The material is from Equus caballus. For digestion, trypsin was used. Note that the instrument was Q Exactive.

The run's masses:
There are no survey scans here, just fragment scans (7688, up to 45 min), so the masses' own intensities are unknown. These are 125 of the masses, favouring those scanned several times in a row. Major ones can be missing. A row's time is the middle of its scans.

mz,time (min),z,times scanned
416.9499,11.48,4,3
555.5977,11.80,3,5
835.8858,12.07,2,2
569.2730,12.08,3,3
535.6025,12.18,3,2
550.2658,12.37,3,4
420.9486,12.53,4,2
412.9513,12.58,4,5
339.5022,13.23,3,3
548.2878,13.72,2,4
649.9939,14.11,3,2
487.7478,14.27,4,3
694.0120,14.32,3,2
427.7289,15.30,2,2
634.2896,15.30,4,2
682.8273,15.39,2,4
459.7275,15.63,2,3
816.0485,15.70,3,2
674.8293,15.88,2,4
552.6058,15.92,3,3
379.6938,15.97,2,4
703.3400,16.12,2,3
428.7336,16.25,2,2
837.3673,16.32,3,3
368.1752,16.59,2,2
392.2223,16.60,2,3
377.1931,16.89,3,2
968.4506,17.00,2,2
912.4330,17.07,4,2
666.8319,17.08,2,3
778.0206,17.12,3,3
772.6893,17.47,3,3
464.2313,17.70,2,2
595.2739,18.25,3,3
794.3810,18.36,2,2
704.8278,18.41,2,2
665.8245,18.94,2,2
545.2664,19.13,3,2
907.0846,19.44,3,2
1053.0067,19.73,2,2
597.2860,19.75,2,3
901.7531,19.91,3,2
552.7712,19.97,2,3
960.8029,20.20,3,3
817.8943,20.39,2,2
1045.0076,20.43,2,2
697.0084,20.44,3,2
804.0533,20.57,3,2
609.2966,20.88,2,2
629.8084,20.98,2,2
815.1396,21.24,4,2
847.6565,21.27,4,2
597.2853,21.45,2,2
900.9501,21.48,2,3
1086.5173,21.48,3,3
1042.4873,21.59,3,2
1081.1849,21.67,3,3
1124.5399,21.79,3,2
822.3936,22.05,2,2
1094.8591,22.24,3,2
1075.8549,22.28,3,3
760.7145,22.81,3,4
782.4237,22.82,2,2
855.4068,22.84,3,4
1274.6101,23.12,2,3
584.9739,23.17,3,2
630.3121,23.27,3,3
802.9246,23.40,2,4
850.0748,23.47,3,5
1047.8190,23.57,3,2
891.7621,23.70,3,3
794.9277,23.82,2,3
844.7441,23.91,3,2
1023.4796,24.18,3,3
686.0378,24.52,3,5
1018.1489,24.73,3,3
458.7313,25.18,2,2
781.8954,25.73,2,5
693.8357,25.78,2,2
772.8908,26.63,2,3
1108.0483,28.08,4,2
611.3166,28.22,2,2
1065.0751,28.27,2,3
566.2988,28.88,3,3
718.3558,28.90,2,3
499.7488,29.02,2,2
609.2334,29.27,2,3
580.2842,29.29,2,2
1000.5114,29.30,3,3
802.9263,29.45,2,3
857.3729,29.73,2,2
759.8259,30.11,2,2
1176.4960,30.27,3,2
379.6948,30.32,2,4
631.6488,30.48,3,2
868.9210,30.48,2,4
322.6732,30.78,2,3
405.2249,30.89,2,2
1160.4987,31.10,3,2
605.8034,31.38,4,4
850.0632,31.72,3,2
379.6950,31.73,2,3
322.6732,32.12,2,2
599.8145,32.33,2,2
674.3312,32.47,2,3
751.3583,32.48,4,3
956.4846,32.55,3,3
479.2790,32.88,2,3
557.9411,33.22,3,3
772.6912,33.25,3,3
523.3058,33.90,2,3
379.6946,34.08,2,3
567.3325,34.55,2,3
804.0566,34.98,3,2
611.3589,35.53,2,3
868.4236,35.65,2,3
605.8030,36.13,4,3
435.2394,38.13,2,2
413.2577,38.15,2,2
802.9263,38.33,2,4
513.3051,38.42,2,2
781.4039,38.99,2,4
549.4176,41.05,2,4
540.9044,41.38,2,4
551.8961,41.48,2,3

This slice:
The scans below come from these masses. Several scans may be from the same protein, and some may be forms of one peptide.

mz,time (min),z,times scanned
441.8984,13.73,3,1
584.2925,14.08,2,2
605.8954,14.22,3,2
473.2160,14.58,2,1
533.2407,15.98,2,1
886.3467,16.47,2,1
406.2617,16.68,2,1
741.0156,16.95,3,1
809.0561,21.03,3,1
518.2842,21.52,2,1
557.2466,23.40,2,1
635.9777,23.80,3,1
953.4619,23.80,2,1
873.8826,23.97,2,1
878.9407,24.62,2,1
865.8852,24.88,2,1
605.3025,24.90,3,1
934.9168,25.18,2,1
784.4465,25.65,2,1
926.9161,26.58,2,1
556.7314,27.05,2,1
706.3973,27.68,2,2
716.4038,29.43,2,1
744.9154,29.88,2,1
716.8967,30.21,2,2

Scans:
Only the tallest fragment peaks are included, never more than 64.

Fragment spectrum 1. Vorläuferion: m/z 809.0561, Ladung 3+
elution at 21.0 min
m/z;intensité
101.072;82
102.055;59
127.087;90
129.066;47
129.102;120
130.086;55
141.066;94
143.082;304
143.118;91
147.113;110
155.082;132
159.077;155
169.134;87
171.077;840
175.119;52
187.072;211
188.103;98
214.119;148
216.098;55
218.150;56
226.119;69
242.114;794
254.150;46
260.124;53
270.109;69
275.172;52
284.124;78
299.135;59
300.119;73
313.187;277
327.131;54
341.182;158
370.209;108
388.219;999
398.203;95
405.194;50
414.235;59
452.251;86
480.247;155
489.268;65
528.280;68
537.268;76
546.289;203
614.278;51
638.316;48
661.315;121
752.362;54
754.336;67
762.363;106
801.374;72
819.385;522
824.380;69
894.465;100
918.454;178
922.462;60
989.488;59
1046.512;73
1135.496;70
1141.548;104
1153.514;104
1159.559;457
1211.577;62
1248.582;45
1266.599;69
Annotated peaks:
- 147.113: y1 +K
- 218.150: y2 +A
- 275.172: y3 +G
- 388.219: y4 +P[+15.9949]
- 489.268: y5 +T
- 546.289: y6 +G
- 661.315: y7 +D
- 762.363: y8 +T
- 819.385: y9 +G
- 918.454: y10 +V
- 989.488: y11 +A
- 1046.512: y12 +G
- 1159.559: y13 +P[+15.9949]
- 187.072: b2 +GE
- 824.380: b9
- 1153.514: b13
- 1266.599: b14 +L
- 129.102: y1-18
- 130.086: y1-17
- 370.209: y4-18
- 528.280: y6-18
- 801.374: y9-18
- 1141.548: y13-18
- 270.109: b3-18
- 327.131: b4-18
- 1135.496: b13-18
- 1248.582: b14-18
- 159.077: a2
- 260.124: a3
- 127.087: int. GP-28
- 129.066: int. GA
- 143.082: int. P[+15.9949]G-28
- 155.082: int. GP
- 171.077: int. P[+15.9949]G
- 188.103: int. SQ-28
- 216.098: int. SQ
- 242.114: int. P[+15.9949]GA
- 284.124: int. P[+15.9949]GP[+15.9949]
- 341.182: int. GLP[+15.9949]G
- 398.203: int. P[+15.9949]GAVG
- 480.247: int. PP[+15.9949]GP[+15.9949]V
- 537.268: int. PP[+15.9949]GP[+15.9949]VG
- 101.072: Q immonium
- 102.055: E immonium
Candidate sequences:
1. GETGPP[+15.9949]GP[+15.9949]VGSQGLP[+15.9949]GAVGTDGTP[+15.9949]GAK 0.35
2. GETGP[+15.9949]P[+15.9949]GPVGSQGLP[+15.9949]GAVGTDGTP[+15.9949]GAK 0.35
Protein: Collagen type V alpha 2 chain (COL5A2, A0A9L0RVK7), if the peptide is right

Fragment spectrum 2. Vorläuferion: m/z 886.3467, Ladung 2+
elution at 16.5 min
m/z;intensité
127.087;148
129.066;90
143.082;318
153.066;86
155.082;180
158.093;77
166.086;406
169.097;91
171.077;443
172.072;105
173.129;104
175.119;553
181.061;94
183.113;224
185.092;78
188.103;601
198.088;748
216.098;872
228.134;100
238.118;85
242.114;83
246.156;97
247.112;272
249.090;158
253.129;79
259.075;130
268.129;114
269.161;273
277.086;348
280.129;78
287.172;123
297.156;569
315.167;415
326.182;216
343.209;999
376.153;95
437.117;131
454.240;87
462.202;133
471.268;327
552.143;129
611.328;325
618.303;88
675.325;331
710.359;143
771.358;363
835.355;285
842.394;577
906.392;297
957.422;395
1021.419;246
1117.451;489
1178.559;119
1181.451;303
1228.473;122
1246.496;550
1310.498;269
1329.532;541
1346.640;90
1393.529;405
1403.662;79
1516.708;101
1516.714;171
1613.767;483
Annotated peaks:
- 175.119: y1 +R
- 246.156: y2 +A
- 343.209: y3 +P
- 471.268: y4 +Q
- 618.303: y5 +M[+15.9949]
- 675.325: y6 +G
- 835.355: y7 +C[+57.0215]
- 906.392: y8 +A
- 1021.419: y9 +D
- 1181.451: y10 +C[+57.0215]
- 1310.498: y11 +E
- 216.098: b2 +NT
- 315.167: b3 +V
- 462.202: b4 +M[+15.9949]
- 158.093: y1-17
- 326.182: y3-17
- 454.240: y4-17
- 611.328: y6-64
- 771.358: y7-64
- 842.394: y8-64
- 957.422: y9-64
- 1117.451: y10-64
- 1246.496: y11-64
- 1393.529: y12-64
- 198.088: b2-18
- 297.156: b3-18
- 188.103: a2
- 287.172: a3
- 169.097: int. PA
- 247.112: int. VM[+15.9949]
- 249.090: int. M[+15.9949]E-28
- 259.075: int. M[+15.9949]E-18
- 277.086: int. M[+15.9949]E
- 376.153: int. VM[+15.9949]E
- 437.117: int. M[+15.9949]EC[+57.0215]
- 552.143: int. M[+15.9949]EC[+57.0215]D
Candidate sequences:
1. NTVM[+15.9949]EC[+57.0215]DAC[+57.0215]GM[+15.9949]QPAR 0.99
Protein: Cartilage oligomeric matrix protein (COMP, F6U3D3)

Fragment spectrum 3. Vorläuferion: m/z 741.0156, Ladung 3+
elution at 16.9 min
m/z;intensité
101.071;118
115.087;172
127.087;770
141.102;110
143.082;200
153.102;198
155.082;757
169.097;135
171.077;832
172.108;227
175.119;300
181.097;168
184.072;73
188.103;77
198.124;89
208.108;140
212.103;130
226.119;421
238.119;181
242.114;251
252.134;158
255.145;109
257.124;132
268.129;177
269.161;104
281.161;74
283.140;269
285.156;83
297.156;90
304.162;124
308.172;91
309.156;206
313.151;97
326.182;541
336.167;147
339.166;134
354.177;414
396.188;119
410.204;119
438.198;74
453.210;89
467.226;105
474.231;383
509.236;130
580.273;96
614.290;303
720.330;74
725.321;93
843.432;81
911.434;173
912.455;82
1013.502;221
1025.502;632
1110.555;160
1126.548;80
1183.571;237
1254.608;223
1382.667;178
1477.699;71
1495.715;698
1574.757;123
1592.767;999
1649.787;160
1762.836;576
Annotated peaks:
- 175.119: y1 +R
- 304.162: y2 +E
- 181.097: y3(2+) +G
- 242.114: b3 +GSP
- 396.188: b5 +GP
Candidate sequences:
1. GSPGPTGTPGDTGPPGLQ[+0.9840]GMPGER 0.20
2. GSPGPTGTPGDTGPPGLQGMPGER via the M+1 peak 0.15
Protein: Collagen type V alpha 2 chain (COL5A2, A0A9L0RVK7), if the peptide is right

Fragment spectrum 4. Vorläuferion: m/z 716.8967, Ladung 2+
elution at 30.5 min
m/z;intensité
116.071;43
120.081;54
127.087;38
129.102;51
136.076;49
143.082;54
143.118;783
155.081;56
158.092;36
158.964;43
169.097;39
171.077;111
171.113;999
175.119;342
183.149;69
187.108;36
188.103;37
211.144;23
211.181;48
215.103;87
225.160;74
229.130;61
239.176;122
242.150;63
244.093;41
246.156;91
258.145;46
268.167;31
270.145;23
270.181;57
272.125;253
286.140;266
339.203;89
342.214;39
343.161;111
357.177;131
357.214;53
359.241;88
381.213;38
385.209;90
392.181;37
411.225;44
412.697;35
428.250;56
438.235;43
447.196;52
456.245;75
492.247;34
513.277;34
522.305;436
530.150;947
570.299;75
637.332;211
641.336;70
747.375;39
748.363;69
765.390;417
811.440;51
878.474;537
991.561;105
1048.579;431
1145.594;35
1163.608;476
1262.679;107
Annotated peaks:
- 175.119: y1 +R
- 246.156: y2 +A
- 359.241: y3 +L
- 522.305: y4 +Y
- 637.332: y5 +D
- 765.390: y6 +Q
- 878.474: y7 +L
- 991.561: y8 +L
- 1048.579: y9 +G
- 1163.608: y10 +N[+0.9840]
- 1262.679: y11 +V
- 171.113: b2 +VA
- 270.181: b3 +V
- 385.209: b4 +N[+0.9840]
- 158.092: y1-17
- 229.130: y2-17
- 342.214: y3-17
- 747.375: y6-18
- 748.363: y6-17
- 1145.594: y10-18
- 143.118: a2
- 357.214: a4
- 187.108: int. VN[+0.9840]-28
- 215.103: int. VN[+0.9840]
- 242.150: int. LQ
- 244.093: int. QD
- 272.125: int. VN[+0.9840]G
- 286.140: int. AVN[+0.9840]
- 343.161: int. AVN[+0.9840]G
- 357.177: int. LQD
- 392.181: int. DYL
- 136.076: Y immonium
Candidate sequences:
1. VAVN[+0.9840]GLLQDYLAR 0.99
Protein: Cartilage intermediate layer protein 2 (CILP2, F7CCP9)

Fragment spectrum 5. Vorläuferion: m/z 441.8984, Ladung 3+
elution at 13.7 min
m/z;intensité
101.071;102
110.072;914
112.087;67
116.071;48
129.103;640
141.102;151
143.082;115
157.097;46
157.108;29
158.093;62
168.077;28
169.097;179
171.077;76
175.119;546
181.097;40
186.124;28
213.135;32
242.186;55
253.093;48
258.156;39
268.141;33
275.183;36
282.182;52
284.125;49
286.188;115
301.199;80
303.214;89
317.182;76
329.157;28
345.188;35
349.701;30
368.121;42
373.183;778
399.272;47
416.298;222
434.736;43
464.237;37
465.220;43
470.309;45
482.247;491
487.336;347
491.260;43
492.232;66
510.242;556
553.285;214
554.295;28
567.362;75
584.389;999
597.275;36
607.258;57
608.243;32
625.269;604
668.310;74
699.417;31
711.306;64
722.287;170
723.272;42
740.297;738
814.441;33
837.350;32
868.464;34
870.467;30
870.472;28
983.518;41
Annotated peaks:
- 175.119: y1 +R
- 303.214: y2 +K
- 416.298: y3 +L
- 487.336: y4 +A
- 584.389: y5 +P
- 699.417: y6 +D
- 814.441: y7 +D
- 258.156: b2 +RT
- 373.183: b3 +D
- 510.242: b4 +H
- 625.269: b5 +D
- 740.297: b6 +D
- 837.350: b7 +P
- 157.108: y1-18
- 158.093: y1-17
- 286.188: y2-17
- 399.272: y3-17
- 470.309: y4-17
- 567.362: y5-17
- 492.232: b4-18
- 607.258: b5-18
- 608.243: b5-17
- 722.287: b6-18
- 723.272: b6-17
- 345.188: a3
- 482.247: a4
- 597.275: a5
- 141.102: int. PA-28
- 169.097: int. PA
- 242.186: int. LK
- 253.093: int. DH
- 282.182: int. PAL
- 284.125: int. DPA
- 368.121: int. DHD
- 110.072: H immonium
- 112.087: R-17 immonium
Candidate sequences:
1. RTDHDDPALKR 0.99
Protein: Cartilage intermediate layer protein 2 (CILP2, F7CCP9)

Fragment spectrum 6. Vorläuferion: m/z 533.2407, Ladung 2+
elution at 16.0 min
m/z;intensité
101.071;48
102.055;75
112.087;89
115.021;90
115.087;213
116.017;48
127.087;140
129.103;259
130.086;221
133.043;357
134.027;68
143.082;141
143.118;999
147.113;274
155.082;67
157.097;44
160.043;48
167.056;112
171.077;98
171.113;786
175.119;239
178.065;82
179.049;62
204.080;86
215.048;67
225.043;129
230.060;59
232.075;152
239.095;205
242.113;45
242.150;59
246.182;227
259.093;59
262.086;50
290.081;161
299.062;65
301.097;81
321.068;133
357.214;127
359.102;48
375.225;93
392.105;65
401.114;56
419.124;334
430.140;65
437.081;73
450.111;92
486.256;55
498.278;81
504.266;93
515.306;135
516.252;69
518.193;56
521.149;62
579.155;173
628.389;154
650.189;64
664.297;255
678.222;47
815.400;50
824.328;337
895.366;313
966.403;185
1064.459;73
Annotated peaks:
- 147.113: y1 +K
- 246.182: y2 +V
- 375.225: y3 +E
- 504.266: y4 +E
- 664.297: y5 +C[+57.0215]
- 824.328: y6 +C[+57.0215]
- 895.366: y7 +A
- 966.403: y8 +A
- 171.113: b2 +VA
- 242.150: b3 +A
- 129.103: y1-18
- 130.086: y1-17
- 357.214: y3-18
- 486.256: y4-18
- 143.118: a2
- 115.087: int. AA-28
- 143.082: int. AA
- 204.080: int. AC[+57.0215]-28
- 232.075: int. AC[+57.0215]
- 259.093: int. EE
- 262.086: int. C[+57.0215]E-28
- 290.081: int. C[+57.0215]E
- 321.068: int. C[+57.0215]C[+57.0215]
- 392.105: int. AC[+57.0215]C[+57.0215]
- 401.114: int. C[+57.0215]EE-18
- 419.124: int. C[+57.0215]EE
- 450.111: int. C[+57.0215]C[+57.0215]E
- 518.193: int. C[+57.0215]EEV
- 521.149: int. AC[+57.0215]C[+57.0215]E
- 579.155: int. C[+57.0215]C[+57.0215]EE
- 102.055: E immonium
- 133.043: C(cam) immonium
Candidate sequences:
1. VAAC[+57.0215]C[+57.0215]EEVK 0.99
Protein: Angiopoietin like 7 (ANGPTL7, F7DQI1)

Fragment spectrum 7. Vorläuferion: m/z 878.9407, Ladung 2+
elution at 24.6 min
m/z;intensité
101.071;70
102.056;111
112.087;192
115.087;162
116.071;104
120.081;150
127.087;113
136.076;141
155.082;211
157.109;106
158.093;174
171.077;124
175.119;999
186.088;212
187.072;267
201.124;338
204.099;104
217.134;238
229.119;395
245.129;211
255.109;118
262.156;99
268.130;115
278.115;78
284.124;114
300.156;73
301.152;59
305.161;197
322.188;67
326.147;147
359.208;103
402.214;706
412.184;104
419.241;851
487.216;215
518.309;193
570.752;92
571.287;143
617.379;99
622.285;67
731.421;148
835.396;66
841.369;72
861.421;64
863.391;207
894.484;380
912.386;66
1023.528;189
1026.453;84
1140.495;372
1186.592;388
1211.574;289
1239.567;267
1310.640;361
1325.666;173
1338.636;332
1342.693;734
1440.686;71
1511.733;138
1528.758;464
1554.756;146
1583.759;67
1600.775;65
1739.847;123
Annotated peaks:
- 175.119: y1 +R
- 322.188: y2 +F
- 419.241: y3 +P
- 518.309: y4 +V
- 617.379: y5 +V
- 731.421: y6 +N
- 894.484: y7 +Y
- 1023.528: y8 +E
- 1186.592: y9 +Y
- 1342.693: y10 +R
- 1528.758: y12 +AD
- 229.119: b2 +VE
- 300.156: b3 +A
- 571.287: b5 +DR
- 863.391: b7 +YE
- 1026.453: b8 +Y
- 1140.495: b9 +N
- 570.752: b9(2+)
- 1239.567: b10 +V
- 1338.636: b11 +V
- 157.109: y1-18
- 158.093: y1-17
- 305.161: y2-17
- 402.214: y3-17
- 1325.666: y10-17
- 1440.686: y11-17
- 1511.733: y12-17
- 201.124: a2
- 835.396: a7
- 1211.574: a10
- 1310.640: a11
- 187.072: int. AD
- 217.134: int. PF-28
- 245.129: int. PF
- 278.115: int. YN
- 102.056: E immonium
- 112.087: R-17 immonium
- 120.081: F immonium
- 136.076: Y immonium
Candidate sequences:
1. VEADRYEYNVVPFR 0.99
Protein: Cartilage intermediate layer protein 2 (CILP2, F7CCP9)

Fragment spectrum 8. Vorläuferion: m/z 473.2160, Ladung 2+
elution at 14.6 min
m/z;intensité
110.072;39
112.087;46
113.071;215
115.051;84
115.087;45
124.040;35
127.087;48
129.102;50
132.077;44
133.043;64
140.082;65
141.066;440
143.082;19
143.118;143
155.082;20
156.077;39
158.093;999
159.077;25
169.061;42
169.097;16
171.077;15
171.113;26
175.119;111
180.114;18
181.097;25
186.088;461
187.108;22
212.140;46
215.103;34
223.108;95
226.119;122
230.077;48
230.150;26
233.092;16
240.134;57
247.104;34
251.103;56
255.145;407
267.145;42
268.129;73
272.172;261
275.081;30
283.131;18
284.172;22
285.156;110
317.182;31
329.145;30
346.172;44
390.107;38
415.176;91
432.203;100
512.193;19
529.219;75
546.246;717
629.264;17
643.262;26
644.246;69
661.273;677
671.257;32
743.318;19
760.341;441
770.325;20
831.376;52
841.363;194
Annotated peaks:
- 175.119: y1 +R
- 272.172: y2 +P
- 432.203: y3 +C[+57.0215]
- 546.246: y4 +N
- 661.273: y5 +D
- 760.341: y6 +V
- 831.376: y7 +A
- 186.088: b2 +NA
- 285.156: b3 +V
- 255.145: y2-17
- 415.176: y3-17
- 529.219: y4-17
- 643.262: y5-18
- 644.246: y5-17
- 743.318: y6-17
- 169.061: b2-17
- 267.145: b3-18
- 268.129: b3-17
- 158.093: a2
- 143.118: int. AV-28
- 171.113: int. AV
- 187.108: int. VD-28
- 215.103: int. VD
- 230.077: int. DN
- 275.081: int. NC[+57.0215]
- 329.145: int. VDN
- 390.107: int. DNC[+57.0215]
- 112.087: R-17 immonium
- 133.043: C(cam) immonium
Candidate sequences:
1. NAVDNC[+57.0215]PR 0.99
Protein: Cartilage oligomeric matrix protein (COMP, F6U3D3)

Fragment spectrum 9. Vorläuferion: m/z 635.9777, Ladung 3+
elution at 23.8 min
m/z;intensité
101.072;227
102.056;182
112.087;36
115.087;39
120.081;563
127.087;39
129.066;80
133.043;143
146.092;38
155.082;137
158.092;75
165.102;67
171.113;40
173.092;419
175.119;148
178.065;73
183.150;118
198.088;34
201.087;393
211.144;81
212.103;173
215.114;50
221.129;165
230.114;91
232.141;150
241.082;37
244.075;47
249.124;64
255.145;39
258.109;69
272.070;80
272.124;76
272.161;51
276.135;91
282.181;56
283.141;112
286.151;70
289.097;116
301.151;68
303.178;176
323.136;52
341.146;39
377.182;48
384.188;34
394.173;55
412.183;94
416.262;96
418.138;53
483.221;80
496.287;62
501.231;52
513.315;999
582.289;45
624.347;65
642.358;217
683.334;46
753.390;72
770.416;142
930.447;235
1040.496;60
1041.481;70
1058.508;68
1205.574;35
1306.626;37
Annotated peaks:
- 175.119: y1 +R
- 232.141: y2 +G
- 303.178: y3 +A
- 416.262: y4 +L
- 513.315: y5 +P
- 642.358: y6 +E
- 770.416: y7 +Q
- 930.447: y8 +C[+57.0215]
- 1058.508: y9 +Q
- 1205.574: y10 +F
- 1306.626: y11 +T
- 201.087: b2 +AE
- 272.124: b3 +A
- 501.231: b6 +GTA
- 158.092: y1-17
- 215.114: y2-17
- 286.151: y3-17
- 496.287: y5-17
- 624.347: y6-18
- 753.390: y7-17
- 1040.496: y9-18
- 1041.481: y9-17
- 412.183: b5-18
- 483.221: b6-18
- 582.289: b7-18
- 683.334: b8-18
- 173.092: a2
- 129.066: int. AG
- 171.113: int. AV
- 183.150: int. PL-28
- 211.144: int. PL
- 212.103: int. AGT-18
- 221.129: int. TF-28
- 230.114: int. AGT
- 249.124: int. TF
- 258.109: int. QE
- 272.161: int. TAV
- 276.135: int. FQ
- 282.181: int. PLA
- 289.097: int. QC[+57.0215]
- 301.151: int. AGTA
- 377.182: int. TFQ
- 418.138: int. C[+57.0215]QE
- 101.072: Q immonium
- 102.056: E immonium
- 112.087: R-17 immonium
- 120.081: F immonium
- 133.043: C(cam) immonium
Candidate sequences:
1. AEAGTAVTFQC[+57.0215]QEPLAGR 0.99
Protein: Cartilage intermediate layer protein 2 (CILP2, F7CCP9)

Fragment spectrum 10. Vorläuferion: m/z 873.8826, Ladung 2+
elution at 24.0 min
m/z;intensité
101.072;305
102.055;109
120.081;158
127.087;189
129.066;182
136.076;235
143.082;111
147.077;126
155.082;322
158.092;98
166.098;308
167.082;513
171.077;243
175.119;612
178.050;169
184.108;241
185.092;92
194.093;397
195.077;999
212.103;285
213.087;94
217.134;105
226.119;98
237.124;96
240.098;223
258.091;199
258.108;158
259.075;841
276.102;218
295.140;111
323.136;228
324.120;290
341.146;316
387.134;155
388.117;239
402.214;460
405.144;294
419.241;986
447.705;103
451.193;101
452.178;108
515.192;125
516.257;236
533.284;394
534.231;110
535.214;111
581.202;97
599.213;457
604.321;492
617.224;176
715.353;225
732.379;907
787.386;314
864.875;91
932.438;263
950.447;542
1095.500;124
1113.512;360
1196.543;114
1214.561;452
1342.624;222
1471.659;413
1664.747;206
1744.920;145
Annotated peaks:
- 175.119: y1 +R
- 419.241: y3 +PF
- 533.284: y4 +N
- 604.321: y5 +A
- 732.379: y6 +Q
- 950.447: y7 +W[+31.9898]
- 1113.512: y8 +Y
- 1214.561: y9 +T
- 1342.624: y10 +Q
- 1471.659: y11 +E
- 276.102: b2 +QM[+15.9949]
- 405.144: b3 +E
- 158.092: y1-17
- 402.214: y3-17
- 516.257: y4-17
- 715.353: y6-17
- 1196.543: y9-18
- 212.103: b2-64
- 258.091: b2-18
- 259.075: b2-17
- 341.146: b3-64
- 387.134: b3-18
- 388.117: b3-17
- 515.192: b4-18
- 617.224: b5-17
- 101.072: a1
- 864.875: p-18(2+)
- 240.098: int. EQ-18
- 258.108: int. EQ
- 102.055: E immonium
- 120.081: F immonium
- 136.076: Y immonium
Candidate sequences:
1. QM[+15.9949]EQTYW[+31.9898]QANPFR 0.90
Protein: Cartilage oligomeric matrix protein (COMP, F6U3D3)

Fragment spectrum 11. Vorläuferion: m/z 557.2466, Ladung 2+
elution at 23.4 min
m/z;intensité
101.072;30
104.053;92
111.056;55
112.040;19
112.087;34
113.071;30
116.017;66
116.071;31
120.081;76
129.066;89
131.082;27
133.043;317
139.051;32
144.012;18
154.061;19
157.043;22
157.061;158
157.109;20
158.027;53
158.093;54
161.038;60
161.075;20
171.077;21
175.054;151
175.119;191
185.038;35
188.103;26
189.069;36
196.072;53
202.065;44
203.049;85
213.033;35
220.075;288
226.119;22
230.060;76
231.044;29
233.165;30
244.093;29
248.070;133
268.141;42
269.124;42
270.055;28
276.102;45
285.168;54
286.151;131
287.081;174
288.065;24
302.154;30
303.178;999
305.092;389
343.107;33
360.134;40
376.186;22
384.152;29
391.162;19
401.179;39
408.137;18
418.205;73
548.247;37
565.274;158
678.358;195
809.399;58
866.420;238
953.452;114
Annotated peaks:
- 175.119: y1 +R
- 303.178: y2 +Q
- 418.205: y3 +D
- 565.274: y4 +F
- 678.358: y5 +L
- 809.399: y6 +M
- 866.420: y7 +G
- 953.452: y8 +S
- 248.070: b2 +C[+57.0215]S
- 305.092: b3 +G
- 157.109: y1-18
- 158.093: y1-17
- 285.168: y2-18
- 286.151: y2-17
- 401.179: y3-17
- 230.060: b2-18
- 287.081: b3-18
- 133.043: a1
- 220.075: a2
- 161.075: int. GM-28
- 189.069: int. GM
- 244.093: int. DQ
- 276.102: int. SGM
- 302.154: int. GML
- 376.186: int. LFD
- 391.162: int. FDQ
- 101.072: Q immonium
- 104.053: M immonium
- 112.087: R-17 immonium
- 120.081: F immonium
Candidate sequences:
1. C[+57.0215]SGMLFDQR 0.99
Protein: Cartilage intermediate layer protein 2 (CILP2, F7CCP9)

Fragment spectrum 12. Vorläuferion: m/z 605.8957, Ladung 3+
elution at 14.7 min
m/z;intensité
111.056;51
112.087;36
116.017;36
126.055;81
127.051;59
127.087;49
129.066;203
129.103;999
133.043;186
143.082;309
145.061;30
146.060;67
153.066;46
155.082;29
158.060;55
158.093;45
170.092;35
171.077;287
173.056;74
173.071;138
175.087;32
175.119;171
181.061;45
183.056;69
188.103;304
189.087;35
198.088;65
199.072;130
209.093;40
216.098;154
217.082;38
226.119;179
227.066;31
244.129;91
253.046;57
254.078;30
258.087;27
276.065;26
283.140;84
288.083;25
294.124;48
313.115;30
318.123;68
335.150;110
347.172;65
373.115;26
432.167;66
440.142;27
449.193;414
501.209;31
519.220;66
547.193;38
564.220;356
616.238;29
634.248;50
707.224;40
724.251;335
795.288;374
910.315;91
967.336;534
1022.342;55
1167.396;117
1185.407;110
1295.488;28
Annotated peaks:
- 175.119: y1 +R
- 335.150: y2 +C[+57.0215]
- 449.193: y3 +N
- 564.220: y4 +D
- 724.251: y5 +C[+57.0215]
- 795.288: y6 +A
- 910.315: y7 +D
- 967.336: y8 +G
- 1185.407: y9 +W[+31.9898]
- 216.098: b2 +NT
- 158.093: y1-17
- 318.123: y2-17
- 432.167: y3-17
- 547.193: y4-17
- 707.224: y5-17
- 1167.396: y9-18
- 1295.488: y10-18
- 198.088: b2-18
- 199.072: b2-17
- 313.115: b3-18
- 188.103: a2
- 145.061: int. DG-28
- 173.056: int. DG
- 189.087: int. TD-28
- 217.082: int. TD
- 244.129: int. DK
- 276.065: int. C[+57.0215]D
- 288.083: int. DGD
- 347.172: int. KW[+31.9898]
- 519.220: int. GDKW[+31.9898]
- 112.087: R-17 immonium
- 133.043: C(cam) immonium
Candidate sequences:
1. NTDGDKW[+31.9898]GDAC[+57.0215]DNC[+57.0215]R 0.90
Protein: Cartilage oligomeric matrix protein (COMP, F6U3D3)

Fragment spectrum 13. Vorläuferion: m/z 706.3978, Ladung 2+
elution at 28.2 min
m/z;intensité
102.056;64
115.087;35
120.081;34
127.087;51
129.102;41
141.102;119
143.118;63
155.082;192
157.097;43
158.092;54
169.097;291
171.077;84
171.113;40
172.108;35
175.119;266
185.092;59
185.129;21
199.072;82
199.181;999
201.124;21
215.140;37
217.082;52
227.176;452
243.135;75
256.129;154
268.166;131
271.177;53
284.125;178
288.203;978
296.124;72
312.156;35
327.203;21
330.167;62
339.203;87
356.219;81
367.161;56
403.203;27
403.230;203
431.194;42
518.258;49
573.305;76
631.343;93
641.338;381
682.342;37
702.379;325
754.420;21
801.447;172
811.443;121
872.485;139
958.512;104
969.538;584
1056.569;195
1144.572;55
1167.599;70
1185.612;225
Annotated peaks:
- 175.119: y1 +R
- 288.203: y2 +I
- 403.230: y3 +D
- 518.258: y4 +D
- 631.343: y5 +L
- 702.379: y6 +A
- 801.447: y7 +V
- 872.485: y8 +A
- 969.538: y9 +P
- 1056.569: y10 +S
- 1185.612: y11 +E
- 227.176: b2 +LL
- 356.219: b3 +E
- 158.092: y1-17
- 271.177: y2-17
- 1167.599: y11-18
- 641.338: y12-17(2+)
- 199.181: a2
- 141.102: int. PA-28
- 143.118: int. AV-28
- 157.097: int. SP-28
- 169.097: int. PA
- 171.113: int. AV
- 185.092: int. SP
- 185.129: int. AL
- 199.072: int. ES-18
- 215.140: int. LE-28
- 217.082: int. ES
- 243.135: int. LE
- 256.129: int. SPA
- 268.166: int. PAV
- 312.156: int. LES-18
- 330.167: int. LES
- 339.203: int. PAVA
- 102.056: E immonium
Candidate sequences:
1. LLESPAVALDDIR 0.99
Protein: Cartilage intermediate layer protein 2 (CILP2, F7CCP9)

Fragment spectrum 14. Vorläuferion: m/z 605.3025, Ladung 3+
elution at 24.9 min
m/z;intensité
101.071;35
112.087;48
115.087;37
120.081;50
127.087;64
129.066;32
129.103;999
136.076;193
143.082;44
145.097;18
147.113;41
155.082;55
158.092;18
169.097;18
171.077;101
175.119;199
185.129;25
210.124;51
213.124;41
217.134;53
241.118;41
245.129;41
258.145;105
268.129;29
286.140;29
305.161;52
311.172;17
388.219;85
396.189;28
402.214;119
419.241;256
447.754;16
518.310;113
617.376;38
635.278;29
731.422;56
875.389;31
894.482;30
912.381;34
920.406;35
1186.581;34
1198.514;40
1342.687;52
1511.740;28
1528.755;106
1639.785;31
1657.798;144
Compared with scan 7, the neutral mass is about 57.02 Da heavier. The peaks in common include scan 7's y3, y4, y5, y6, y7, y9, y10 and y12. Moved by the same mass: that scan's b2 to 286.140, b7 to 920.406.
Annotated peaks:
- 175.119: y1 +R
- 419.241: y3 +PF
- 210.124: y3(2+)
- 518.310: y4 +V
- 617.376: y5 +V
- 731.422: y6 +N
- 894.482: y7 +Y
- 1186.581: y9 +YE
- 1342.687: y10 +R
- 1528.755: y12 +AD
- 1657.798: y13 +E
- 286.140: b2 +[+57.0215]-VE
- 396.189: b6(2+)
- 920.406: b7 +E
- 1639.785: b13
- 158.092: y1-17
- 305.161: y2-17
- 402.214: y3-17
- 1511.740: y12-17
- 268.129: b2-18
- 129.103: a1
- 258.145: a2
- 217.134: int. PF-28
- 245.129: int. PF
- 112.087: R-17 immonium
- 120.081: F immonium
- 136.076: Y immonium
Candidate sequences:
1. [+57.0215]-VEADRYEYNVVPFR 0.90
Protein: Cartilage intermediate layer protein 2 (CILP2, F7CCP9)

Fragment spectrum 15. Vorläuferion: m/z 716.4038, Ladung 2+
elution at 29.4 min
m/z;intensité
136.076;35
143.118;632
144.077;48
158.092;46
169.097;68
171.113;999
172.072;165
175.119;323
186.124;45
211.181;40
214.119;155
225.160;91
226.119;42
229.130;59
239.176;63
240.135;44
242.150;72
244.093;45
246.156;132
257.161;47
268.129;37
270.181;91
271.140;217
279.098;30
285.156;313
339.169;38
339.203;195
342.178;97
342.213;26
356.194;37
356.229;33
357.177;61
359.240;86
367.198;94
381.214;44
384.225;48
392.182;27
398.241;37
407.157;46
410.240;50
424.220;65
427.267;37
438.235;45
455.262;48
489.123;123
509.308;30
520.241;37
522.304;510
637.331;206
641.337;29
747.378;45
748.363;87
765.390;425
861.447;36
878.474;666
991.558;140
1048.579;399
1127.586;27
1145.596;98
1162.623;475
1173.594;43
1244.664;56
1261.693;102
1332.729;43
Compared with scan 4, the neutral mass is about 0.99 Da lighter. Recurring here: that scan's y2, y3, y4, y5, y6, y7, y8 and y9. Shifted by that mass: scan 4's b4 to 384.225, y10 to 1162.623, y11 to 1261.693.
Annotated peaks:
- 175.119: y1 +R
- 246.156: y2 +A
- 359.240: y3 +L
- 522.304: y4 +Y
- 637.331: y5 +D
- 765.390: y6 +Q
- 878.474: y7 +L
- 991.558: y8 +L
- 1048.579: y9 +G
- 1162.623: y10 +N
- 1261.693: y11 +V
- 1332.729: y12 +A
- 171.113: b2 +VA
- 270.181: b3 +V
- 384.225: b4 +N
- 158.092: y1-17
- 229.130: y2-17
- 342.213: y3-17
- 747.378: y6-18
- 748.363: y6-17
- 861.447: y7-17
- 1145.596: y10-17
- 1244.664: y11-17
- 367.198: b4-17
- 424.220: b5-17
- 143.118: a2
- 356.229: a4
- 144.077: int. NG-28
- 172.072: int. NG
- 186.124: int. VN-28
- 214.119: int. VN
- 242.150: int. LQ
- 244.093: int. QD
- 271.140: int. VNG
- 279.098: int. DY
- 285.156: int. AVN
- 342.178: int. AVNG
- 357.177: int. LQD
- 392.182: int. DYL
- 398.241: int. NGLL
- 407.157: int. QDY
- 520.241: int. LQDY
- 136.076: Y immonium
Candidate sequences:
1. VAVNGLLQDYLAR 0.99
Protein: Cartilage intermediate layer protein 2 (CILP2, F7CCP9)

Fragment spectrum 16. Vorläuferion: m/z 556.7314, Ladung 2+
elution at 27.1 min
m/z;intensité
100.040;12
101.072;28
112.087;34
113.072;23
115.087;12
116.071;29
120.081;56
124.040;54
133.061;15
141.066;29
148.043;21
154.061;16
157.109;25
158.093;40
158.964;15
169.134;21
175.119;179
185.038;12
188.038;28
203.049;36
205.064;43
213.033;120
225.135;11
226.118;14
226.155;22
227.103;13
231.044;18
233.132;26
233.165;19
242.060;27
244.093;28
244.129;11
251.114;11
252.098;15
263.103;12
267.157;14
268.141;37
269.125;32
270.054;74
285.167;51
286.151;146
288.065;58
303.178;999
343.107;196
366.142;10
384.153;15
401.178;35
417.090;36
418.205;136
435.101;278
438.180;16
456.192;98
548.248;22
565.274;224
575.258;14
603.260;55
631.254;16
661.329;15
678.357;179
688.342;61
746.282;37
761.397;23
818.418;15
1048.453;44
Against scan 11, this peptide measures about 1.03 Da lighter. Shared peaks include scan 11's y1, y2, y3, y4 and y5.
Annotated peaks:
- 175.119: y1 +R
- 303.178: y2 +Q
- 418.205: y3 +D
- 565.274: y4 +F
- 678.357: y5 +L
- 231.044: b2 +C[+39.9949]S
- 288.065: b3 +G
- 435.101: b4 +M[+15.9949]
- 157.109: y1-18
- 158.093: y1-17
- 285.167: y2-18
- 286.151: y2-17
- 401.178: y3-17
- 548.248: y4-17
- 661.329: y5-17
- 761.397: y6-64
- 818.418: y7-64
- 213.033: b2-18
- 270.054: b3-18
- 417.090: b4-18
- 631.254: b6-64
- 746.282: b7-64
- 203.049: a2
- 205.064: int. GM[+15.9949]
- 244.093: int. DQ
- 263.103: int. FD
- 101.072: Q immonium
- 112.087: R-17 immonium
- 120.081: F immonium
Candidate sequences:
1. C[+39.9949]SGM[+15.9949]LFDQR 0.75
Protein: Cartilage intermediate layer protein 2 (CILP2, F7CCP9), if the peptide is right

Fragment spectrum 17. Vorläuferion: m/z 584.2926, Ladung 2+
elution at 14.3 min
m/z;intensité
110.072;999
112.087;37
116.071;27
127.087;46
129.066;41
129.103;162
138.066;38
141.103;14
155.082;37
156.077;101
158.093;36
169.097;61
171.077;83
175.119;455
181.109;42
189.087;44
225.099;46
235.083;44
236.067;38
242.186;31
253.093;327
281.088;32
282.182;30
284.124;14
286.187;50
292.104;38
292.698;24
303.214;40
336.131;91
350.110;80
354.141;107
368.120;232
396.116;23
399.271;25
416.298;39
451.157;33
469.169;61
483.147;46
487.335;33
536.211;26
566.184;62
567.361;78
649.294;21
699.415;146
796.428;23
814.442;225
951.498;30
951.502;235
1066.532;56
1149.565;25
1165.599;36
Relative to scan 5, this peptide measures about 156.10 Da lighter. Recurring here: that scan's y1, y2, y3, y4, y6 and y7. Shifted by that mass: that scan's b4 to 354.141 (b3 here), b5 to 469.169 (b4 here).
Annotated peaks:
- 175.119: y1 +R
- 303.214: y2 +K
- 416.298: y3 +L
- 487.335: y4 +A
- 292.698: y5(2+) +P
- 699.415: y6 +D
- 814.442: y7 +D
- 951.502: y8 +H
- 1066.532: y9 +D
- 354.141: b3 +TDH
- 469.169: b4 +D
- 158.093: y1-17
- 286.187: y2-17
- 399.271: y3-17
- 567.361: y5-17
- 796.428: y7-18
- 336.131: b3-18
- 451.157: b4-18
- 566.184: b5-18
- 189.087: a2
- 141.103: int. PA-28
- 169.097: int. PA
- 225.099: int. DH-28
- 242.186: int. LK
- 253.093: int. DH
- 282.182: int. PAL
- 284.124: int. DPA
- 368.120: int. DHD
- 483.147: int. DHDD
- 110.072: H immonium
- 112.087: R-17 immonium
Candidate sequences:
1. TDHDDPALKR 0.99
Protein: Cartilage intermediate layer protein 2 (CILP2, F7CCP9)

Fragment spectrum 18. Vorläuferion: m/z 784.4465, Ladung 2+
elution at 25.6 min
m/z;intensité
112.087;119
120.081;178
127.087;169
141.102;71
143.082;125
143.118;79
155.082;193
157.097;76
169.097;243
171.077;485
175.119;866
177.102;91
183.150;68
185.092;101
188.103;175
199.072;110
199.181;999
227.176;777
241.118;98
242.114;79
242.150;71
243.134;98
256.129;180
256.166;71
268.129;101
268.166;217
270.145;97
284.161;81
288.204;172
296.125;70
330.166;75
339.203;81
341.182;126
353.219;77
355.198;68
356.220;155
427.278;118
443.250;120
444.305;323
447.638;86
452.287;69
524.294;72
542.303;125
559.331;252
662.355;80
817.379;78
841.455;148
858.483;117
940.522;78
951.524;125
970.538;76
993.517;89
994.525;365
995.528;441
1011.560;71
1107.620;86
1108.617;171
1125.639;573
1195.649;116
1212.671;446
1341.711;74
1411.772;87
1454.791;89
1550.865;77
Compared with scan 13, the neutral mass is about 156.10 Da heavier. Recurring here: that scan's b2, b3 and y1. Moved by the same mass: that scan's y2 to 444.305 (y3 here), y3 to 559.331 (y4 here), y6 to 858.483 (y7 here), y9 to 1125.639 (y10 here), y10 to 1212.671 (y11 here).
Annotated peaks:
- 175.119: y1 +R
- 444.305: y3 +IR
- 559.331: y4 +D
- 858.483: y7 +ALD
- 1125.639: y10 +PAV
- 1212.671: y11 +S
- 1341.711: y12 +E
- 1454.791: y13 +L
- 227.176: b2 +LL
- 356.220: b3 +E
- 443.250: b4 +S
- 427.278: y3-17
- 542.303: y4-17
- 841.455: y7-17
- 940.522: y8-17
- 1011.560: y9-17
- 1107.620: y10-18
- 1108.617: y10-17
- 1195.649: y11-17
- 662.355: y12-18(2+)
- 199.181: a2
- 141.102: int. PA-28
- 157.097: int. SP-28
- 169.097: int. PA
- 185.092: int. SP
- 242.150: int. AVA
- 243.134: int. LE
- 256.129: int. SPA
- 268.166: int. PAV
- 330.166: int. LES
- 339.203: int. PAVA
- 355.198: int. SPAV
- 452.287: int. PAVAL
- 112.087: R-17 immonium
Candidate sequences:
1. LLESPAVALDDIRR 0.99
Protein: Cartilage intermediate layer protein 2 (CILP2, F7CCP9)

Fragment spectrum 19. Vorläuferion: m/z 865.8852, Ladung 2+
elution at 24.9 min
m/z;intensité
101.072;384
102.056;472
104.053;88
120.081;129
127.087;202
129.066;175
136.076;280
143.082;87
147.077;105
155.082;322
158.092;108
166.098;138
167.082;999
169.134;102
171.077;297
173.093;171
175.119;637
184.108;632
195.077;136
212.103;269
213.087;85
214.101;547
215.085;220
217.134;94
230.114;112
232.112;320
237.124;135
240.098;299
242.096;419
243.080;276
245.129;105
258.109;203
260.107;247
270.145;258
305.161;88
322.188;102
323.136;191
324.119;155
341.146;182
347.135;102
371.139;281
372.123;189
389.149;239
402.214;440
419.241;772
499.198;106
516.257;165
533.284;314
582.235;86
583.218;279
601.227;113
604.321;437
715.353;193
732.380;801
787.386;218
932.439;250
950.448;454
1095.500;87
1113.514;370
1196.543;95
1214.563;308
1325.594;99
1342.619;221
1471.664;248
Against scan 10, the neutral mass is about 15.99 Da lighter. The peaks in common include that scan's y4, y5, y6, y7, y8, y9, y10 and y11. Moved by the same mass: that scan's b2 to 260.107, b3 to 389.149.
Annotated peaks:
- 175.119: y1 +R
- 322.188: y2 +F
- 419.241: y3 +P
- 533.284: y4 +N
- 604.321: y5 +A
- 732.380: y6 +Q
- 950.448: y7 +W[+31.9898]
- 1113.514: y8 +Y
- 1214.563: y9 +T
- 1342.619: y10 +Q
- 1471.664: y11 +E
- 260.107: b2 +QM
- 389.149: b3 +E
- 158.092: y1-17
- 305.161: y2-17
- 402.214: y3-17
- 516.257: y4-17
- 715.353: y6-17
- 1196.543: y9-18
- 1325.594: y10-17
- 242.096: b2-18
- 243.080: b2-17
- 371.139: b3-18
- 372.123: b3-17
- 499.198: b4-18
- 601.227: b5-17
- 101.072: a1
- 232.112: a2
- 184.108: int. NP-28
- 212.103: int. NP
- 217.134: int. PF-28
- 230.114: int. QT
- 240.098: int. EQ-18
- 245.129: int. PF
- 258.109: int. EQ
- 347.135: int. W[+31.9898]Q
- 102.056: E immonium
- 104.053: M immonium
- 120.081: F immonium
- 136.076: Y immonium
Candidate sequences:
1. QMEQTYW[+31.9898]QANPFR 0.90
Protein: Cartilage oligomeric matrix protein (COMP, F6U3D3)

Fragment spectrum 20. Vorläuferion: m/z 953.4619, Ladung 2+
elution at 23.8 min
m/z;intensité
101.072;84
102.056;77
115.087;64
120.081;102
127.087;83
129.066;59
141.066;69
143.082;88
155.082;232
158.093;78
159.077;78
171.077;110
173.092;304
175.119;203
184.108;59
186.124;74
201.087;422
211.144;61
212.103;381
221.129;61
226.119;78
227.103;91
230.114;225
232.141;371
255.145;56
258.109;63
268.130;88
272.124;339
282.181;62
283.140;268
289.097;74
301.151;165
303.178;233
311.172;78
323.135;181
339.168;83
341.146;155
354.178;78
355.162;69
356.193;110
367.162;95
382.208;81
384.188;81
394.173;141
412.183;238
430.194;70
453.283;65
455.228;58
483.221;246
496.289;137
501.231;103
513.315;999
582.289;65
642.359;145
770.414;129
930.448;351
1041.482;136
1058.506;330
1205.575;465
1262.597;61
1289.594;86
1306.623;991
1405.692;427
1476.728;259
The same neutral mass as scan 9, in a different charge state and at about the same time. Recurring here: scan 9's y3, y5, y6, y7, y8, y9, y10 and y11.
Annotated peaks:
- 175.119: y1 +R
- 232.141: y2 +G
- 303.178: y3 +A
- 513.315: y5 +PL
- 642.359: y6 +E
- 770.414: y7 +Q
- 930.448: y8 +C[+57.0215]
- 1058.506: y9 +Q
- 1205.575: y10 +F
- 1306.623: y11 +T
- 1405.692: y12 +V
- 1476.728: y13 +A
- 201.087: b2 +AE
- 272.124: b3 +A
- 430.194: b5 +GT
- 501.231: b6 +A
- 158.093: y1-17
- 496.289: y5-17
- 1041.482: y9-17
- 1289.594: y11-17
- 412.183: b5-18
- 483.221: b6-18
- 582.289: b7-18
- 173.092: a2
- 129.066: int. AG
- 141.066: int. GT-18
- 159.077: int. GT
- 211.144: int. PL
- 212.103: int. AGT-18
- 227.103: int. EP
- 230.114: int. AGT
- 258.109: int. QE
- 282.181: int. PLA
- 289.097: int. QC[+57.0215]
- 301.151: int. AGTA
- 355.162: int. QEP
- 101.072: Q immonium
- 102.056: E immonium
- 120.081: F immonium
Candidate sequences:
1. AEAGTAVTFQC[+57.0215]QEPLAGR 0.99
Protein: Cartilage intermediate layer protein 2 (CILP2, F7CCP9)

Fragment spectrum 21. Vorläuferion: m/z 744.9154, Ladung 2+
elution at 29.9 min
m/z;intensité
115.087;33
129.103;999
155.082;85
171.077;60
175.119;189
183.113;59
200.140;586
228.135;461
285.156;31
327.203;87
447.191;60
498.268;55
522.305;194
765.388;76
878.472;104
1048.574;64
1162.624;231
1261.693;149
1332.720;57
Against scan 15, this peptide measures about 57.02 Da heavier. Shared peaks include that scan's y1, y4, y6, y7, y9, y10, y11 and y12. Moved by the same mass: scan 15's b2 to 228.135, b3 to 327.203.
Annotated peaks:
- 175.119: y1 +R
- 522.305: y4 +YLA
- 765.388: y6 +QD
- 878.472: y7 +L
- 1048.574: y9 +GL
- 1162.624: y10 +N
- 1261.693: y11 +V
- 1332.720: y12 +A
- 228.135: b2 +[+57.0215]-VA
- 327.203: b3 +V
- 498.268: b5 +NG
- 129.103: a1
- 200.140: a2
- 285.156: int. AVN
Candidate sequences:
1. [+57.0215]-VAVNGLLQDYLAR 0.85
Protein: Cartilage intermediate layer protein 2 (CILP2, F7CCP9)

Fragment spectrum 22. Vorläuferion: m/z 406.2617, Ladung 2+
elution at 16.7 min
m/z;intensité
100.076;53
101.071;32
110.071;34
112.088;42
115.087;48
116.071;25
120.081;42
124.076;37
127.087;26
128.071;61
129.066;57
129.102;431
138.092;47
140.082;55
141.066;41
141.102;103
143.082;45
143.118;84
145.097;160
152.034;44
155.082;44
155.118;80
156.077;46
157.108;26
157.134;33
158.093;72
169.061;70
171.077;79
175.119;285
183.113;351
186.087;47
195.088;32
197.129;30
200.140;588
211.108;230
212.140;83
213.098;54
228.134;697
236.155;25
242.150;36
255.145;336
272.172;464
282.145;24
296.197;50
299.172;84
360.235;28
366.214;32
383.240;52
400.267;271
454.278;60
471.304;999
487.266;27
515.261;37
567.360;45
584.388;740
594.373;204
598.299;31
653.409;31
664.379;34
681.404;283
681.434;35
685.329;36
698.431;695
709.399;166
Annotated peaks:
- 175.119: y1 +R
- 272.172: y2 +P
- 400.267: y3 +K
- 471.304: y4 +A
- 236.155: y4(2+)
- 584.388: y5 +L
- 698.431: y6 +N
- 228.134: b2 +IN
- 157.108: y1-18
- 158.093: y1-17
- 255.145: y2-17
- 383.240: y3-17
- 454.278: y4-17
- 567.360: y5-17
- 681.404: y6-17
- 211.108: b2-17
- 200.140: a2
- 299.172: int. NLA
- 112.088: R-17 immonium
Candidate sequences:
1. INLAKPR 0.99
Protein: Cartilage intermediate layer protein 2 (CILP2, F7CCP9)

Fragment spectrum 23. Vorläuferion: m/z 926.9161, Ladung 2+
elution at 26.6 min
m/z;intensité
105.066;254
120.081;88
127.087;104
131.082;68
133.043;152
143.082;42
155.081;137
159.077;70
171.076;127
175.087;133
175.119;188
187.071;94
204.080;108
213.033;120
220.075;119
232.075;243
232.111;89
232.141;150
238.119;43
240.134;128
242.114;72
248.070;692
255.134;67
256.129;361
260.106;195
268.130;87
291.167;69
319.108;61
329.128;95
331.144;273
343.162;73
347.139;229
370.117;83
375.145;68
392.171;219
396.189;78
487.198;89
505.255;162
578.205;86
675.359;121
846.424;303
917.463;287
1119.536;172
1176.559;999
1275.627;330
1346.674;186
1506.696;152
Annotated peaks:
- 175.119: y1 +R
- 232.141: y2 +G
- 392.171: y3 +C[+57.0215]
- 505.255: y4 +L
- 675.359: y6 +GL
- 846.424: y8 +GN
- 917.463: y9 +A
- 1119.536: y10 +W[+15.9949]
- 1176.559: y11 +G
- 1275.627: y12 +V
- 1346.674: y13 +A
- 1506.696: y14 +C[+57.0215]
- 248.070: b2 +SC[+57.0215]
- 347.139: b3 +V
- 578.205: b5 +C[+57.0215]A
- 375.145: y3-17
- 329.128: b3-18
- 220.075: a2
- 204.080: int. C[+57.0215]A-28
- 232.075: int. C[+57.0215]A
- 232.111: int. C[+57.0215]V-28
- 260.106: int. C[+57.0215]V
- 331.144: int. VC[+57.0215]A
- 133.043: C(cam) immonium
Candidate sequences:
1. SC[+57.0215]VC[+57.0215]AVGW[+15.9949]AGNGLLC[+57.0215]GR 0.90
Protein: Cartilage oligomeric matrix protein (COMP, F6U3D3)

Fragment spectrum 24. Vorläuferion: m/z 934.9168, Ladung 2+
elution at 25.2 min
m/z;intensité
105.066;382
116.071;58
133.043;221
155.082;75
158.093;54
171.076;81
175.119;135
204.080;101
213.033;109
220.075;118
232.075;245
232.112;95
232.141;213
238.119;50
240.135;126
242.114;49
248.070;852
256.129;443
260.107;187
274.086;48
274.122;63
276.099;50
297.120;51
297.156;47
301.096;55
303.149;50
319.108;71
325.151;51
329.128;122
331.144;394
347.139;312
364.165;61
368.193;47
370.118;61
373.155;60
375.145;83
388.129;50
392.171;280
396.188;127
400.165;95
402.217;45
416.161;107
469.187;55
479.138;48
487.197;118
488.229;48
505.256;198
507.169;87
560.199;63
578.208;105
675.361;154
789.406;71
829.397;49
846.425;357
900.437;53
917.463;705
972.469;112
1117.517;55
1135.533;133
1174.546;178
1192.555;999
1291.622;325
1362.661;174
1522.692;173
Compared with scan 23, this peptide measures about 16.00 Da heavier. Recurring here: that scan's b5, y1, y2, y3, y4, y6, y8 and y9. Moved by the same mass: scan 23's y10 to 1135.533, y11 to 1192.555, y12 to 1291.622, y13 to 1362.661, y14 to 1522.692.
Annotated peaks:
- 175.119: y1 +R
- 232.141: y2 +G
- 392.171: y3 +C[+57.0215]
- 505.256: y4 +L
- 675.361: y6 +GL
- 789.406: y7 +N
- 846.425: y8 +G
- 917.463: y9 +A
- 1135.533: y10 +W[+31.9898]
- 1192.555: y11 +G
- 1291.622: y12 +V
- 1362.661: y13 +A
- 1522.692: y14 +C[+57.0215]
- 248.070: b2 +SC[+57.0215]
- 347.139: b3 +V
- 507.169: b4 +C[+57.0215]
- 578.208: b5 +A
- 158.093: y1-17
- 375.145: y3-17
- 488.229: y4-17
- 829.397: y8-17
- 900.437: y9-17
- 329.128: b3-18
- 560.199: b5-18
- 220.075: a2
- 204.080: int. C[+57.0215]A-28
- 232.075: int. C[+57.0215]A
- 232.112: int. C[+57.0215]V-28
- 260.107: int. C[+57.0215]V
- 274.122: int. LC[+57.0215]
- 276.099: int. GW[+31.9898]
- 331.144: int. VC[+57.0215]A
- 133.043: C(cam) immonium
Candidate sequences:
1. SC[+57.0215]VC[+57.0215]AVGW[+31.9898]AGNGLLC[+57.0215]GR 0.90
Protein: Cartilage oligomeric matrix protein (COMP, F6U3D3)

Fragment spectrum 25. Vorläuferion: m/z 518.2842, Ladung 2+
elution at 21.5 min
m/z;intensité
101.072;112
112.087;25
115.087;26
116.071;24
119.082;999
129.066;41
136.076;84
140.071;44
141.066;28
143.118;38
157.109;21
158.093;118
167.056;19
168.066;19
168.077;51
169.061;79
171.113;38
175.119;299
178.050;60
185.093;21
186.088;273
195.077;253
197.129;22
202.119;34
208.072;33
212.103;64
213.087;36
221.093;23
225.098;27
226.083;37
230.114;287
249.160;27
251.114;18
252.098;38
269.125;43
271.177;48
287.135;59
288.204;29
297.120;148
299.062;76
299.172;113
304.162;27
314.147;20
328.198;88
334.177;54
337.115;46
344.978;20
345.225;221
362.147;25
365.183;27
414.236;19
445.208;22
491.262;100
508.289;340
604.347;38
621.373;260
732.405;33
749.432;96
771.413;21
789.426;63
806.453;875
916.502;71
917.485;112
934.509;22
Annotated peaks:
- 175.119: y1 +R
- 288.204: y2 +L
- 345.225: y3 +G
- 508.289: y4 +Y
- 621.373: y5 +L
- 749.432: y6 +Q
- 806.453: y7 +G
- 934.509: y8 +Q
- 230.114: b2 +TQ
- 287.135: b3 +G
- 157.109: y1-18
- 158.093: y1-17
- 271.177: y2-17
- 328.198: y3-17
- 491.262: y4-17
- 604.347: y5-17
- 732.405: y6-17
- 789.426: y7-17
- 917.485: y8-17
- 212.103: b2-18
- 213.087: b2-17
- 269.125: b3-18
- 202.119: a2
- 143.118: int. GL-28
- 171.113: int. GL
- 186.088: int. QG
- 221.093: int. YG
- 299.172: int. GQL
- 314.147: int. QGQ
- 334.177: int. LYG
- 101.072: Q immonium
- 112.087: R-17 immonium
- 136.076: Y immonium
Candidate sequences:
1. TQGQLYGLR 0.99
Protein: Cartilage intermediate layer protein 2 (CILP2, F7CCP9)

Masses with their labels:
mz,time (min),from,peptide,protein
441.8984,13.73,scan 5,RTDHDDPALKR,CILP2
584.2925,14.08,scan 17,TDHDDPALKR,CILP2
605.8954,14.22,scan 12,NTDGDKW[+31.9898]GDAC[+57.0215]DNC[+57.0215]R,COMP
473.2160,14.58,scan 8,NAVDNC[+57.0215]PR,COMP
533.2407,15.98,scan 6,VAAC[+57.0215]C[+57.0215]EEVK,ANGPTL7
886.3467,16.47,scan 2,NTVM[+15.9949]EC[+57.0215]DAC[+57.0215]GM[+15.9949]QPAR,COMP
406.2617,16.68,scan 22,INLAKPR,CILP2
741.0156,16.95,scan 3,GSPGPTGTPGDTGPPGLQ[+0.9840]GMPGER (only a guess),"COL5A2, if the peptide is right"
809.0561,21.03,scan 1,GETGPP[+15.9949]GP[+15.9949]VGSQGLP[+15.9949]GAVGTDGTP[+15.9949]GAK (only a guess),"COL5A2, if the peptide is right"
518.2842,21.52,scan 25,TQGQLYGLR,CILP2
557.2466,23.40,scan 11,C[+57.0215]SGMLFDQR,CILP2
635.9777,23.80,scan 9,AEAGTAVTFQC[+57.0215]QEPLAGR,CILP2
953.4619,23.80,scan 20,AEAGTAVTFQC[+57.0215]QEPLAGR,CILP2
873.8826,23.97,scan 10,QM[+15.9949]EQTYW[+31.9898]QANPFR,COMP
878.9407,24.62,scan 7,VEADRYEYNVVPFR,CILP2
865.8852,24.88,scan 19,QMEQTYW[+31.9898]QANPFR,COMP
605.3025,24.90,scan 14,[+57.0215]-VEADRYEYNVVPFR,CILP2
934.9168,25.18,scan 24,SC[+57.0215]VC[+57.0215]AVGW[+31.9898]AGNGLLC[+57.0215]GR,COMP
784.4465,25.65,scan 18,LLESPAVALDDIRR,CILP2
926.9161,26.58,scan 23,SC[+57.0215]VC[+57.0215]AVGW[+15.9949]AGNGLLC[+57.0215]GR,COMP
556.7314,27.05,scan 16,C[+39.9949]SGM[+15.9949]LFDQR (uncertain),"CILP2, if the peptide is right"
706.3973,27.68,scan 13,LLESPAVALDDIR,CILP2
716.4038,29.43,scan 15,VAVNGLLQDYLAR,CILP2
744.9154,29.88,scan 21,[+57.0215]-VAVNGLLQDYLAR,CILP2
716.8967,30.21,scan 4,VAVN[+0.9840]GLLQDYLAR,CILP2

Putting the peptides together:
- Scans 2, 8, 10, 12, 19, 23 and 24: 5 peptides of Cartilage oligomeric matrix protein (COMP, F6U3D3). These scans cover residues 69-83, 256-272, 342-356, 386-393 and 620-632 of its 761 residues.
- Scans 4, 5, 7, 9, 11, 13, 14, 15, 17, 18, 20, 21, 22 and 25: 10 peptides of Cartilage intermediate layer protein 2 (CILP2, F7CCP9). These scans cover residues 847-857, 862-868, 903-916, 966-974, 996-1004, 1022-1034, 1095-1112 and 1119-1132 of its 1157 residues. Scan 16 may belong here too.